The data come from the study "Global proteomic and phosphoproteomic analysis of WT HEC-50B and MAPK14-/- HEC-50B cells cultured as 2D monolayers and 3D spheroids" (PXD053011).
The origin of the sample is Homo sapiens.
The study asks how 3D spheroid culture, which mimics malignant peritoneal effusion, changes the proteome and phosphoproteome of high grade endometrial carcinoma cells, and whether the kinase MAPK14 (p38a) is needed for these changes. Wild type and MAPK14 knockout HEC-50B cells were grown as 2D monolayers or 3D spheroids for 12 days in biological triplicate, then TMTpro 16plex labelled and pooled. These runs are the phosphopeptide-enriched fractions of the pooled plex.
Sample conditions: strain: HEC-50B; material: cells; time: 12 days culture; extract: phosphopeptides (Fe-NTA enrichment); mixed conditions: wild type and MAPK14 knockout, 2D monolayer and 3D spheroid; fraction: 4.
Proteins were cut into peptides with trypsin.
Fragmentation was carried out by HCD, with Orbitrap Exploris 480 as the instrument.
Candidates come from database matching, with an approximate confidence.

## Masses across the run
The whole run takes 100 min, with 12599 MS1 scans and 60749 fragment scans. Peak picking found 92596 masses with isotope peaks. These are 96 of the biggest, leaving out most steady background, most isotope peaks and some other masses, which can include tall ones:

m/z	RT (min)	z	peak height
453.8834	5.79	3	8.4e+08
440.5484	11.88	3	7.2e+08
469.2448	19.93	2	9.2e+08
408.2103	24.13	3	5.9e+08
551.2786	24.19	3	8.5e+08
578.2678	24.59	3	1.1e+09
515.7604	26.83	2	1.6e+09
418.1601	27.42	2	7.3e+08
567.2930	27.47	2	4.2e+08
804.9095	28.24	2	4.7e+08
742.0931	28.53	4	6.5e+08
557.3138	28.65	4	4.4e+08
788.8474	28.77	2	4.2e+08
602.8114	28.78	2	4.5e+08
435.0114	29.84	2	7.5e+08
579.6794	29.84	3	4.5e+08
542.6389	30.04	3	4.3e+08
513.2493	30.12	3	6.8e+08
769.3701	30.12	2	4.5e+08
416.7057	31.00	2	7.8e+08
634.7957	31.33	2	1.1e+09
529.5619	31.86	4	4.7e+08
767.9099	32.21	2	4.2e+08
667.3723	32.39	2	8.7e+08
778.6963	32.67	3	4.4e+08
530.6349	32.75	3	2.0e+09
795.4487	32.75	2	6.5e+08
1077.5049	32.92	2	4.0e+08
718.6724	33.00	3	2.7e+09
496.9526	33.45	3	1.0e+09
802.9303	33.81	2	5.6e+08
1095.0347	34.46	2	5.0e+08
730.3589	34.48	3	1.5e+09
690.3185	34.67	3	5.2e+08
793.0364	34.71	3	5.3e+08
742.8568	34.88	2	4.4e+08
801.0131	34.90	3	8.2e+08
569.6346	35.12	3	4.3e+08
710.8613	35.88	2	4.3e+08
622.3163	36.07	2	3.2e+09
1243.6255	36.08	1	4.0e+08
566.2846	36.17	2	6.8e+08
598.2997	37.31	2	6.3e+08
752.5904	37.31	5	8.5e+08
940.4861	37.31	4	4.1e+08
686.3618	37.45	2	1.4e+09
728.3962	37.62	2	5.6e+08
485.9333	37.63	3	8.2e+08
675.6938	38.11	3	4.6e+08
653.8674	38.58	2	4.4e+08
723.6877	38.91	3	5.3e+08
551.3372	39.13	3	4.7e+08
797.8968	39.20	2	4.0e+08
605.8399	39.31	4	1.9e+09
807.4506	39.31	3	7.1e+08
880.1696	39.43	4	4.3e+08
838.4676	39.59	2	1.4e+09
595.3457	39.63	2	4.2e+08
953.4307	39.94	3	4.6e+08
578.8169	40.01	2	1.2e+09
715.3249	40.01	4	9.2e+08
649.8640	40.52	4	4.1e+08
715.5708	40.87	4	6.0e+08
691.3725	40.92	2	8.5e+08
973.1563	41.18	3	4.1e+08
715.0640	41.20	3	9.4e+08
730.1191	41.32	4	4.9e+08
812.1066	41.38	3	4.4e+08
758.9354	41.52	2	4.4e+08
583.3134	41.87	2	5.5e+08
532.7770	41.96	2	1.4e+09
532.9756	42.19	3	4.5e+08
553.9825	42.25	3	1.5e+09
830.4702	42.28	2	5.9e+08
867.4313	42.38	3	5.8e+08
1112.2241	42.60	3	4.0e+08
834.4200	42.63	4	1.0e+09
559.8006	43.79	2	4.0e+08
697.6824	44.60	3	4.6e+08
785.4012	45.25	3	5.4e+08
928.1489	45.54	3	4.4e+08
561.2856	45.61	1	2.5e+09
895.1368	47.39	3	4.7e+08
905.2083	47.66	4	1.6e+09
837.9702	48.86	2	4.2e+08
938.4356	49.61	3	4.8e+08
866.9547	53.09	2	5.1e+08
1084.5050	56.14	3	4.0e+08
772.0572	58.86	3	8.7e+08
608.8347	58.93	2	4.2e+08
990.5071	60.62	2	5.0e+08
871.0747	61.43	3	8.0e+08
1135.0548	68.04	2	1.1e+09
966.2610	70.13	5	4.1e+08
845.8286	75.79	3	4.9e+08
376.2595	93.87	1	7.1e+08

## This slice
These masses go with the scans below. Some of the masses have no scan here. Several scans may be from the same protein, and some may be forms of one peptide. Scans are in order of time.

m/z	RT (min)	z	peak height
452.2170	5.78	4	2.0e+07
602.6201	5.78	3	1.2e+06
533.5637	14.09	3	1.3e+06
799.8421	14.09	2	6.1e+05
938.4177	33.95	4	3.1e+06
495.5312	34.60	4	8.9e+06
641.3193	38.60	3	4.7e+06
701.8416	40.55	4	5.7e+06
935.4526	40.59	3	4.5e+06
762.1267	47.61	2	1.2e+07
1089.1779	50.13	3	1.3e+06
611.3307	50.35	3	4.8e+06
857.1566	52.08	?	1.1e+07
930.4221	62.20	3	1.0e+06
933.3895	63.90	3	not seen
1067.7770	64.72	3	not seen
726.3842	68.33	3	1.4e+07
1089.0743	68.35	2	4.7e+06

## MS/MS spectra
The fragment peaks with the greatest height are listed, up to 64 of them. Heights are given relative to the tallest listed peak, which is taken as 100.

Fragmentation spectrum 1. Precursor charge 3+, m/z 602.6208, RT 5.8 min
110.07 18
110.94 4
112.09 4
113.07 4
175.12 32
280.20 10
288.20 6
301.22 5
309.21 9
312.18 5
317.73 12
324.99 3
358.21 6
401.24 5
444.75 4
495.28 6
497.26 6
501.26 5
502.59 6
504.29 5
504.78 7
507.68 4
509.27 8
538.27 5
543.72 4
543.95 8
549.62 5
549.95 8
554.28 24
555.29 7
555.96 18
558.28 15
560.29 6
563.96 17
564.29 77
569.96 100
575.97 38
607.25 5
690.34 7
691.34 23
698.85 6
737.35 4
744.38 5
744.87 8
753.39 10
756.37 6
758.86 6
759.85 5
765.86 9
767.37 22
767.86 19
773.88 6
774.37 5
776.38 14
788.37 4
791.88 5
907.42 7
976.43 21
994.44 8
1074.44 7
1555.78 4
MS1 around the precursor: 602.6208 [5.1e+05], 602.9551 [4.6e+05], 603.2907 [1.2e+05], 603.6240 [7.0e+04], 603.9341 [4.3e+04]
Fragment matches:
ion	m/z
y1	175.12
y2	312.18
y5	497.26
y6	554.28
y7	691.34
y9	907.42
b2++	309.21
y10-H3PO4	976.43
b3-NH3++	358.21
b4-H3PO4++	401.24
b5-H3PO4++	444.75
b6-H3PO4++	509.27
b11-H3PO4++	698.85
b12-H3PO4++	767.37
p-H3PO4+++	569.96
Imm-H	110.07
Imm-R-NH3	112.09
Peptide call: (+304.21)-RRDS(+79.97)SEHGAGGHR
Confidence in the match: 98%
Other contenders: none in contention
Protein: Segment polarity protein dishevelled homolog DVL-2 (DVL2, O14641)

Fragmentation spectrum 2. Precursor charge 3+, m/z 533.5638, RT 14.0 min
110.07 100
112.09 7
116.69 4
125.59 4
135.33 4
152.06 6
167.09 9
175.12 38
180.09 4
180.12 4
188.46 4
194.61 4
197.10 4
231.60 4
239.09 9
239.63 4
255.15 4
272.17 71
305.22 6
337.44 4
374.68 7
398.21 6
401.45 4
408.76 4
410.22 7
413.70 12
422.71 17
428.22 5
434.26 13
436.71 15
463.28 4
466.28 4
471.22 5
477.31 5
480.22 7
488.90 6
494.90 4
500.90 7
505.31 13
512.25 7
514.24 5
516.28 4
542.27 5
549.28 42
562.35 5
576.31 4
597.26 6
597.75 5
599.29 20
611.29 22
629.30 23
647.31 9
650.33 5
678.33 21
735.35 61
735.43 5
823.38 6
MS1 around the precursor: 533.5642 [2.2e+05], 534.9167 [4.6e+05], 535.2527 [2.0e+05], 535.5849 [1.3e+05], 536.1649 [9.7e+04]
Fragment matches:
ion	m/z
y1	175.12
y2	272.17
b1	434.26
b2	549.28
b3	678.33
b4	735.35
b5++	436.71
b6++	480.22
y2-NH3	255.15
y4-H3PO4	428.22
y5-H3PO4	542.27
y6-H3PO4	629.30
y8-H3PO4	823.38
b6-H2O++	471.22
a3	650.33
p-H3PO4+++	500.90
Imm-H	110.07
Imm-R-NH3	112.09
cleaved tag	305.22
Peptide call: (+304.21)-EDEGHSNSS(+79.97)PR
Confidence in the match: 90%
Other contenders: (+304.21)-EDEGHSNS(+79.97)SPR (10%)
Protein: Heterogeneous nuclear ribonucleoprotein D0 (HNRNPD, Q14103)

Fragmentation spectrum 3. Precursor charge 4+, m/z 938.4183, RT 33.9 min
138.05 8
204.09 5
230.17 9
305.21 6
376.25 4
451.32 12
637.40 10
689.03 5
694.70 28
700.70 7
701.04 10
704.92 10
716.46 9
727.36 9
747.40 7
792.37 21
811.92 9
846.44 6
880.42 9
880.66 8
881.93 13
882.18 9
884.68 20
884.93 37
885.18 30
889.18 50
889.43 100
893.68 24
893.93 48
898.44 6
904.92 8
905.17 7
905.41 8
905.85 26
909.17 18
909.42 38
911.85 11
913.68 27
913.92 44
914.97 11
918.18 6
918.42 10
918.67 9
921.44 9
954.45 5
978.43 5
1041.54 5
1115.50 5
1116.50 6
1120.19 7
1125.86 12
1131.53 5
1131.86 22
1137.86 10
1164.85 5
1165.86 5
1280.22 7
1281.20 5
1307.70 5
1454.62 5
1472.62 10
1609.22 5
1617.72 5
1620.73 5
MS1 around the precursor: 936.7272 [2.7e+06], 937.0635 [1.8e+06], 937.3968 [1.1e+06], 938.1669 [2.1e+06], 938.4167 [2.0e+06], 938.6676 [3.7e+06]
Fragment matches:
ion	m/z
y1	451.32
y2	637.40
y10++	747.40
y11++	811.92
y15+++	727.36
b4	792.37
b6	978.43
b7	1115.50
y12-H3PO4++	846.44
y13-H3PO4++	914.97
y15-H3PO4++	1041.54
b11-H3PO4	1472.62
p-H3PO4++++	913.68
cleaved tag	305.21
p-H3PO4++++ M+1	913.92
b7 M+1	1116.50
Peptide call: (+304.21)-NEEDEGHSNSS(+79.97)PRHS(+79.97)EAATAQREEWK(+304.21) selected as M+1
Confidence in the match: 70%
Other contenders: (+304.21)-NEEDEGHS(+79.97)NSSPRHS(+79.97)EAATAQREEWK(+304.21) selected as M+1 (5%); (+304.21)-NEEDEGHSNS(+79.97)SPRHS(+79.97)EAATAQREEWK(+304.21) selected as M+1 (5%); something else (20%)
Protein: Heterogeneous nuclear ribonucleoprotein D0 (HNRNPD, Q14103)

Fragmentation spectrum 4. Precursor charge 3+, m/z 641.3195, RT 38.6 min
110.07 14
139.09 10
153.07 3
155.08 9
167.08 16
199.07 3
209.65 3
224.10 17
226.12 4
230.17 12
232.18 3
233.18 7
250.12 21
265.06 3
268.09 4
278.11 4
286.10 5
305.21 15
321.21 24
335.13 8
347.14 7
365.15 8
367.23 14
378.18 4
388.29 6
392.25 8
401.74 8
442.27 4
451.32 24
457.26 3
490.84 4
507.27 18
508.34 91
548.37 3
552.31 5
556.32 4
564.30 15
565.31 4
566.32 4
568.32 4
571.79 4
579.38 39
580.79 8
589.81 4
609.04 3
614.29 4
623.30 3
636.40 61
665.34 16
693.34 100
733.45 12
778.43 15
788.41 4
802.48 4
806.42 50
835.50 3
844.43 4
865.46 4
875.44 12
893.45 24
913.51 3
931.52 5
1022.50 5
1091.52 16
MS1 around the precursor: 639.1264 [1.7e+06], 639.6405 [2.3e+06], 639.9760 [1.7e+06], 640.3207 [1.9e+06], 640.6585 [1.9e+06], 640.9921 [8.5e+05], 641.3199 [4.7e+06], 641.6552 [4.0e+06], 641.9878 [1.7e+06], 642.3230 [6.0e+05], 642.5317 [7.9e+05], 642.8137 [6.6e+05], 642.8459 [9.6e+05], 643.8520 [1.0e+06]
Fragment matches: -
Peptide call: not identified

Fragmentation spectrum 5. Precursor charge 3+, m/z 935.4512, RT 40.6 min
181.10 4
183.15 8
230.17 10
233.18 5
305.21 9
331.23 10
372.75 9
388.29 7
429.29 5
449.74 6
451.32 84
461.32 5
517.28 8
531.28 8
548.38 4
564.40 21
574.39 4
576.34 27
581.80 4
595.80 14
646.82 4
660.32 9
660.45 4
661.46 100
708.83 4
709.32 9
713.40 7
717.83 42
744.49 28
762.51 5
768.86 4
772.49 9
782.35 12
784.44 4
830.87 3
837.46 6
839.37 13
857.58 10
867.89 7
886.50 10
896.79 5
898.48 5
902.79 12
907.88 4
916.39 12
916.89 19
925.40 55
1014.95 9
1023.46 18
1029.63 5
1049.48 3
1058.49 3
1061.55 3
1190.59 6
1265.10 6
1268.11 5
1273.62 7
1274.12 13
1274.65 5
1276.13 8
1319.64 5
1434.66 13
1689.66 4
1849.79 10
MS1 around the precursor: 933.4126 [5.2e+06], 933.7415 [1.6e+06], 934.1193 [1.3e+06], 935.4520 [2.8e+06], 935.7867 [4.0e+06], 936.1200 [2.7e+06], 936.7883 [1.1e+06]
Fragment matches:
ion	m/z
y1	451.32
y2	564.40
y3	661.46
y3++	331.23
b1	461.32
b2	576.34
b3	713.40
b4	784.44
b5	898.48
b5++	449.74
b6	1061.55
b6++	531.28
b7	1190.59
b7++	595.80
b8	1319.64
b8++	660.32
b9	1434.66
b9++	717.83
b10++	782.35
b11++	839.37
b12++	867.89
b13	1849.79
b13++	925.40
y4-H3PO4	744.49
y4-H3PO4++	372.75
y5-H3PO4	857.58
y5-H3PO4++	429.29
y7-H3PO4	1029.63
b9-H2O++	708.83
b9-NH3++	709.32
b11-NH3++	830.87
b13-H2O++	916.39
b13-NH3++	916.89
b15-H3PO4++	1023.46
p-H3PO4+++	902.79
cleaved tag	305.21
Peptide call: (+304.21)-RDHANYEEDENGDIT(+79.97)PIK(+304.21)
Confidence in the match: 99%
Other contenders: none in contention
Protein: M-phase phosphoprotein 6 (MPHOSPH6, Q99547)

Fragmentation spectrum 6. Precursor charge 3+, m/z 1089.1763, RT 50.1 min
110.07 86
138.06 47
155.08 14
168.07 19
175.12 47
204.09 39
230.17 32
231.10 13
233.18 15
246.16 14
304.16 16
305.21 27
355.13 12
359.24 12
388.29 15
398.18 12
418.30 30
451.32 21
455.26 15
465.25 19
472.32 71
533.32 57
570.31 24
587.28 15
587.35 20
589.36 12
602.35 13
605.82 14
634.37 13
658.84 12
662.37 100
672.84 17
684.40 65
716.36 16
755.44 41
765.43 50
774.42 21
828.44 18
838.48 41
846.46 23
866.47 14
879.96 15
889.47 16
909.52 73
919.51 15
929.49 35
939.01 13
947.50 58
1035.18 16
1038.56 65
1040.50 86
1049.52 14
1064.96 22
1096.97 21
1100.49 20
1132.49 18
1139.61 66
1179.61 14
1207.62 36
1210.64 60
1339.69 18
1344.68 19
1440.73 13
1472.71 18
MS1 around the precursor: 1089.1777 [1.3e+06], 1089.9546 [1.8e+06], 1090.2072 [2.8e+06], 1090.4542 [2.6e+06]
Fragment matches:
ion	m/z
y1	175.12
y2	246.16
b5++	602.35
y5-CH4SO	587.28
b10-H3PO4++	879.96
b11-H3PO4++	929.49
Imm-H	110.07
cleaved tag	305.21
Peptide call: (+304.21)-HK(+304.21)AEEVEDET(+79.97)VELDVSDEEM(+15.99)AR selected as M+1
Confidence in the match: 45%
Other contenders: (+304.21)-SVEEPTQPGGTGLS(+79.97)DSRTLSSSSMDLSR (15%); something else (40%)
Protein: M-phase phosphoprotein 6 (MPHOSPH6, Q99547), if the peptide is right

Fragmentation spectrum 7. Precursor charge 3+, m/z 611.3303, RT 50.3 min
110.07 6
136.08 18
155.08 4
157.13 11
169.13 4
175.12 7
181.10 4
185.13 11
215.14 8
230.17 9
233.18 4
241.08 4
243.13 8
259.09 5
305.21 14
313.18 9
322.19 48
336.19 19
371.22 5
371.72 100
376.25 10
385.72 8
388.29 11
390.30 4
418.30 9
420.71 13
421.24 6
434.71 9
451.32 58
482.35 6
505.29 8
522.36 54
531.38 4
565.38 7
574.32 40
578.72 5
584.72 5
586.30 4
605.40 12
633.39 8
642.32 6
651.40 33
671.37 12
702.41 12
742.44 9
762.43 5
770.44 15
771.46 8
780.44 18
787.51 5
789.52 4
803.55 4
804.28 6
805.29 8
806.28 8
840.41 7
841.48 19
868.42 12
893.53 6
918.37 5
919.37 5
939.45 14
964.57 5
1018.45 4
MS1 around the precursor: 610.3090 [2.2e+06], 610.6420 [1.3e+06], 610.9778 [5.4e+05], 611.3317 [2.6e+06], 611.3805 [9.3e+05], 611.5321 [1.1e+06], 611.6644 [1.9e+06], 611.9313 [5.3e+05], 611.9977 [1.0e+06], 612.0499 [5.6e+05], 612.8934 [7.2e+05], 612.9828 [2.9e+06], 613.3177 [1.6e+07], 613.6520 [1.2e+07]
Fragment matches:
ion	m/z
y1	451.32
y2	522.36
y3	651.40
y4	780.44
y5	893.53
y6	964.57
b1	376.25
b2	505.29
b5	868.42
b6	939.45
y3-H2O	633.39
y4-H2O	762.43
b3-H3PO4	574.32
b4-H3PO4	671.37
b5-H3PO4	770.44
b6-H3PO4	841.48
cleaved tag	305.21
Peptide call: (+304.21)-AES(+79.97)PVALEEAK(+304.21)
Confidence in the match: 99%
Other contenders: none in contention
Protein: Protein HEXIM2 (HEXIM2, Q96MH2)

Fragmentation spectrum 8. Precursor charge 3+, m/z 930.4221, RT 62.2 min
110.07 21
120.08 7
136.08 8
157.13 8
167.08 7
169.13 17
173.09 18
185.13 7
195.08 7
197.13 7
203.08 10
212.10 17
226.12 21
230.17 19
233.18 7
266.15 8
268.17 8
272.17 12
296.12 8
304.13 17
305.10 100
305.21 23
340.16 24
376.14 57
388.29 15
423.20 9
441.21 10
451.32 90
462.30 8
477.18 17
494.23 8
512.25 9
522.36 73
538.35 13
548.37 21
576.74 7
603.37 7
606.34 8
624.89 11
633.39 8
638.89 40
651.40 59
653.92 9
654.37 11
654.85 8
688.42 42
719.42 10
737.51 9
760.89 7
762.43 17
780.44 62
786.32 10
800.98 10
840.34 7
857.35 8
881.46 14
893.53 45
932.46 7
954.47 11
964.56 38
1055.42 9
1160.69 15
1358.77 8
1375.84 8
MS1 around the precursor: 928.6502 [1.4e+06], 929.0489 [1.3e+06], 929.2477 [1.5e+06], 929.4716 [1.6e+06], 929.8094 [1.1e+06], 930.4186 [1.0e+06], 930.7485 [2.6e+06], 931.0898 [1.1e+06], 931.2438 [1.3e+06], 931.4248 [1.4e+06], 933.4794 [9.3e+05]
Against scan 7, this peptide measures about 957.28 Da heavier. Recurring here: scan 7's y1, y2, y3, y4, y5 and y6.
Fragment matches:
ion	m/z
y1	451.32
y2	522.36
y3	651.40
y4	780.44
y5	893.53
y6	964.56
y8	1160.69
b2	305.10
b3	376.14
b4	477.18
y3-H2O	633.39
y4-H2O	762.43
AL-CO internal	157.13
PV-CO internal	169.13
AT internal	173.09
AL internal	185.13
PV internal	197.13
MA internal	203.08
PN internal	212.10
PVA internal	268.17
MAT internal	304.13
PNQ internal	340.16
TPNQ internal	441.21
PNQTA internal	512.25
cleaved tag	305.21
Peptide call: (+42.01)-MMATPNQTAC(+57.02)NAES(+79.97)PVALEEAK(+304.21)
Confidence in the match: 90%
Other contenders: (+42.01)-MMATPNQT(+79.97)AC(+57.02)NAESPVALEEAK(+304.21) (10%)
Protein: Protein HEXIM2 (HEXIM2, Q96MH2)

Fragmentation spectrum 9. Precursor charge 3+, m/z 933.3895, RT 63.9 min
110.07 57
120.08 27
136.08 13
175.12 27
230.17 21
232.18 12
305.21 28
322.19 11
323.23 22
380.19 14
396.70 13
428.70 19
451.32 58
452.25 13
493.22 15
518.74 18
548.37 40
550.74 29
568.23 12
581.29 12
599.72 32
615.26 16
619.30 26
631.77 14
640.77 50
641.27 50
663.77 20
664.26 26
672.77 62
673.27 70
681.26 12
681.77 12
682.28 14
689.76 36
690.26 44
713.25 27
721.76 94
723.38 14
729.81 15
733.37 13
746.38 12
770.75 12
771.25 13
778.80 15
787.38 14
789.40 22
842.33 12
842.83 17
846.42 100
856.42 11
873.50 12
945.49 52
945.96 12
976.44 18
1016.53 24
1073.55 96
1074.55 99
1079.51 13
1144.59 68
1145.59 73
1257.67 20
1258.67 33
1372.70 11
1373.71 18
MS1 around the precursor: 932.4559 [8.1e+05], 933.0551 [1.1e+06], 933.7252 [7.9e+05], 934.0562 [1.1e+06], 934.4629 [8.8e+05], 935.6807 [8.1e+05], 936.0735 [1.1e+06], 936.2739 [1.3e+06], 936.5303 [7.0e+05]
Fragment matches:
ion	m/z
y1	175.12
y5	619.30
y7	789.40
y8	846.42
y9	945.49
y10	1016.53
y11	1073.55
y12	1144.59
y13	1257.67
y14	1372.70
b1	452.25
b2	581.29
b9++	770.75
b4-H3PO4	787.38
b7-H3PO4++	599.72
b9-H3PO4++	721.76
b12-H3PO4++	842.33
Imm-H	110.07
cleaved tag	305.21
b9++ M+1	771.25
b12-H3PO4++ M+1	842.83
y11 M+1	1074.55
y12 M+1	1145.59
y13 M+1	1258.67
y14 M+1	1373.71
Peptide call: (+304.21)-M(+15.99)ES(+79.97)HS(+79.97)EDEDLAGAVGGLGWNSR selected as M+1
Confidence in the match: 99%
Other contenders: none in contention
Protein: Protein HEXIM2 (HEXIM2, Q96MH2)

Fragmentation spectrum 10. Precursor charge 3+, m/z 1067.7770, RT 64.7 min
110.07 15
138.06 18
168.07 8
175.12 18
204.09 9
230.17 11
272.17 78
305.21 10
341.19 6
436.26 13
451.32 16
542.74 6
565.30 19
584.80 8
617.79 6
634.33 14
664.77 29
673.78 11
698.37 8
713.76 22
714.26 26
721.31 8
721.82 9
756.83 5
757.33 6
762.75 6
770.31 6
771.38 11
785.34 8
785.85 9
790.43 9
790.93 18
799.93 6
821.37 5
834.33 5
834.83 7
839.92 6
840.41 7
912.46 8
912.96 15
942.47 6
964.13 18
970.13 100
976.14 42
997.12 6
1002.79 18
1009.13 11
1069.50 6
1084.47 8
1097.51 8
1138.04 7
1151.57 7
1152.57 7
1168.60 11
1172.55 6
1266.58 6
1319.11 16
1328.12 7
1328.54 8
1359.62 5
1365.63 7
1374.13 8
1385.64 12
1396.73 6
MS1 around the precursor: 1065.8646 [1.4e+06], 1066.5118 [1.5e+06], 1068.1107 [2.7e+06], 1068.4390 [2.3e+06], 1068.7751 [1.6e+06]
Fragment matches:
ion	m/z
y1	175.12
y2	272.17
y11	1266.58
b1	436.26
b2	565.30
b9++	762.75
y3-H3PO4	341.19
y6-H3PO4	698.37
y11-H3PO4	1168.60
y11-H3PO4++	584.80
y16-H3PO4++	790.43
y18-H3PO4++	912.46
b3-H3PO4	634.33
b4-H3PO4	771.38
b9-H3PO4++	713.76
b10-H3PO4++	770.31
b12-H3PO4++	834.33
Imm-H	110.07
cleaved tag	305.21
b9-H3PO4++ M+1	714.26
b12-H3PO4++ M+1	834.83
y18-H3PO4++ M+1	912.96
Peptide call: (+304.21)-MES(+79.97)HS(+79.97)EDEDLAGAVGGLGWNSRS(+79.97)PR
Confidence in the match: 98%
Other contenders: none in contention
Protein: Protein HEXIM2 (HEXIM2, Q96MH2)

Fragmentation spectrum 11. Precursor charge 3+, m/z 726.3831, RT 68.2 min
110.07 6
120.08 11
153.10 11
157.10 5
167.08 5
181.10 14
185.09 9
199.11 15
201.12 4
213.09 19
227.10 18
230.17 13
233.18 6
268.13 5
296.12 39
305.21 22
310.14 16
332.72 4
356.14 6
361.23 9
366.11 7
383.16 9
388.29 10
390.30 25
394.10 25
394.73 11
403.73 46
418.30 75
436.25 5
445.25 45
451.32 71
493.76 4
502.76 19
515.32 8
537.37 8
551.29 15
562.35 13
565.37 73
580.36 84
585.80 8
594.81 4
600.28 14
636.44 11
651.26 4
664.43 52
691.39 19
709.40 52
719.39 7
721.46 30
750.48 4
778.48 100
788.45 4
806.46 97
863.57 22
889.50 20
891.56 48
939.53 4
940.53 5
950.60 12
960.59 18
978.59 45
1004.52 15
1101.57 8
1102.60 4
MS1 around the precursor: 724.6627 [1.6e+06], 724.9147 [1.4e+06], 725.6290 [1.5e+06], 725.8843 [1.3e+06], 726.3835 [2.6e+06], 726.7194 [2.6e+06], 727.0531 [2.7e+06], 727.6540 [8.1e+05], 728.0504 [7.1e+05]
Fragment matches:
ion	m/z
y1	451.32
y2	580.36
y3	709.40
y4	806.46
y4++	403.73
y7++	600.28
b1	418.30
b2	565.37
b3	664.43
b4	721.46
b5	778.48
b6	891.56
b7	978.59
y2-H2O	562.35
y3-H2O	691.39
y4-H2O	788.45
y4-H2O++	394.73
y5-H3PO4	889.50
y5-H3PO4++	445.25
y6-H3PO4	1004.52
y6-H3PO4++	502.76
y7-H3PO4	1101.57
y7-H3PO4++	551.29
y8-H3PO4++	594.81
b7-H2O	960.59
a1	390.30
a2	537.37
a3	636.44
a5	750.48
a6	863.57
a7	950.60
VG internal	157.10
SP-H2O internal	167.08
SP internal	185.09
PE-CO internal	199.11
LS internal	201.12
PD internal	213.09
PE internal	227.10
PEE internal	356.14
PDT(+79.97) internal	394.10
Imm-F	120.08
cleaved tag	305.21
Peptide call: (+304.21)-IFVGGLSPDT(+79.97)PEEK(+304.21)
Confidence in the match: 99%
Other contenders: none in contention
Protein: Heterogeneous nuclear ribonucleoprotein D0 (HNRNPD, Q14103)

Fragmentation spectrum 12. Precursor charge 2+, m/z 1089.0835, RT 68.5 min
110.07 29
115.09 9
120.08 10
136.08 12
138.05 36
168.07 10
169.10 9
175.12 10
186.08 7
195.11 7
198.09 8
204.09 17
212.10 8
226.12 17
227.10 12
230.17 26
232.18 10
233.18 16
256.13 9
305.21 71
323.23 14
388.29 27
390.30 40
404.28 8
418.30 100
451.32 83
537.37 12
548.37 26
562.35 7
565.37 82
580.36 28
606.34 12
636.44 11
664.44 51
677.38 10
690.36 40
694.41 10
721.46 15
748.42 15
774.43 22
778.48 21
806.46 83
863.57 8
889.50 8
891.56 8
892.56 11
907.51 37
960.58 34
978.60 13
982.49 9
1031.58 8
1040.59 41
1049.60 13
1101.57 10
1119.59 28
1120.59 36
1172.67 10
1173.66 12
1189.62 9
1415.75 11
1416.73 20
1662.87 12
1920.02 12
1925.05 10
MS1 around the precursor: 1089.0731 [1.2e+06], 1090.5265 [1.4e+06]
The same neutral mass as scan 11, in a different charge state and at about the same time. A modification may sit on another residue here, which would move the fragments between the two sites. Recurring here: scan 11's b2, b3, b4, b5, b6, y1, y2 and y4.
Fragment matches:
ion	m/z
y1	451.32
y2	580.36
y4	806.46
y5	907.51
y7	1119.59
b1	418.30
b2	565.37
b3	664.44
b4	721.46
b5	778.48
b6	891.56
y2-H2O	562.35
y5-H2O	889.50
y7-H2O	1101.57
b7-H3PO4	960.58
b9-H3PO4	1172.67
a1	390.30
a2	537.37
a3	636.44
a6	863.57
PE internal	227.10
Imm-F	120.08
cleaved tag	305.21
y7 M+1	1120.59
Peptide call: (+304.21)-IFVGGLS(+79.97)PDTPEEK(+304.21)
Confidence in the match: 90%
Other contenders: none in contention
Protein: Heterogeneous nuclear ribonucleoprotein D0 (HNRNPD, Q14103)

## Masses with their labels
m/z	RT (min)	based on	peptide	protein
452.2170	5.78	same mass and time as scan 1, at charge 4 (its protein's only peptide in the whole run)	(+304.21)-RRDS(+79.97)SEHGAGGHR	DVL2 (rests on one peptide)
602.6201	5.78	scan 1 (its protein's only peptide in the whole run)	(+304.21)-RRDS(+79.97)SEHGAGGHR	DVL2 (rests on one peptide)
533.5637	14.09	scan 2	(+304.21)-EDEGHSNSS(+79.97)PR (site uncertain)	HNRNPD
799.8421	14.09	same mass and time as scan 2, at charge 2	(+304.21)-EDEGHSNSS(+79.97)PR (site uncertain)	HNRNPD
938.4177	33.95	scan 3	(+304.21)-NEEDEGHSNSS(+79.97)PRHS(+79.97)EAATAQREEWK(+304.21) selected as M+1 (site uncertain)	HNRNPD
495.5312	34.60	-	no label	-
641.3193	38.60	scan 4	no label	-
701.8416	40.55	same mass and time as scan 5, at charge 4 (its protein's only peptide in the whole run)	(+304.21)-RDHANYEEDENGDIT(+79.97)PIK(+304.21)	MPHOSPH6 (rests on one peptide)
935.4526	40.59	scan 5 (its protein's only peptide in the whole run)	(+304.21)-RDHANYEEDENGDIT(+79.97)PIK(+304.21)	MPHOSPH6 (rests on one peptide)
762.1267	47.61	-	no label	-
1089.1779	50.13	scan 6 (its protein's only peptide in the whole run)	(+304.21)-HK(+304.21)AEEVEDET(+79.97)VELDVSDEEM(+15.99)AR selected as M+1 (only a guess)	MPHOSPH6, if the peptide is right (rests on one peptide)
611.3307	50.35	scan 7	(+304.21)-AES(+79.97)PVALEEAK(+304.21)	HEXIM2
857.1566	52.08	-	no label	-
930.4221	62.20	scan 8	(+42.01)-MMATPNQTAC(+57.02)NAES(+79.97)PVALEEAK(+304.21) (site uncertain)	HEXIM2
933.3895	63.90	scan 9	(+304.21)-M(+15.99)ES(+79.97)HS(+79.97)EDEDLAGAVGGLGWNSR selected as M+1	HEXIM2
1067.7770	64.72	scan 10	(+304.21)-MES(+79.97)HS(+79.97)EDEDLAGAVGGLGWNSRS(+79.97)PR	HEXIM2
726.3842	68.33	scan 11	(+304.21)-IFVGGLSPDT(+79.97)PEEK(+304.21)	HNRNPD
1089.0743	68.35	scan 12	(+304.21)-IFVGGLS(+79.97)PDTPEEK(+304.21)	HNRNPD

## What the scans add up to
- Scans 2, 3, 11 and 12: 3 peptides of Heterogeneous nuclear ribonucleoprotein D0 (HNRNPD, Q14103). These scans cover residues 73-98 and 184-197 of its 355 residues.
- Scans 7, 8, 9 and 10: 4 peptides of Protein HEXIM2 (HEXIM2, Q96MH2). These scans cover residues 1-22 and 49-73 of its 286 residues.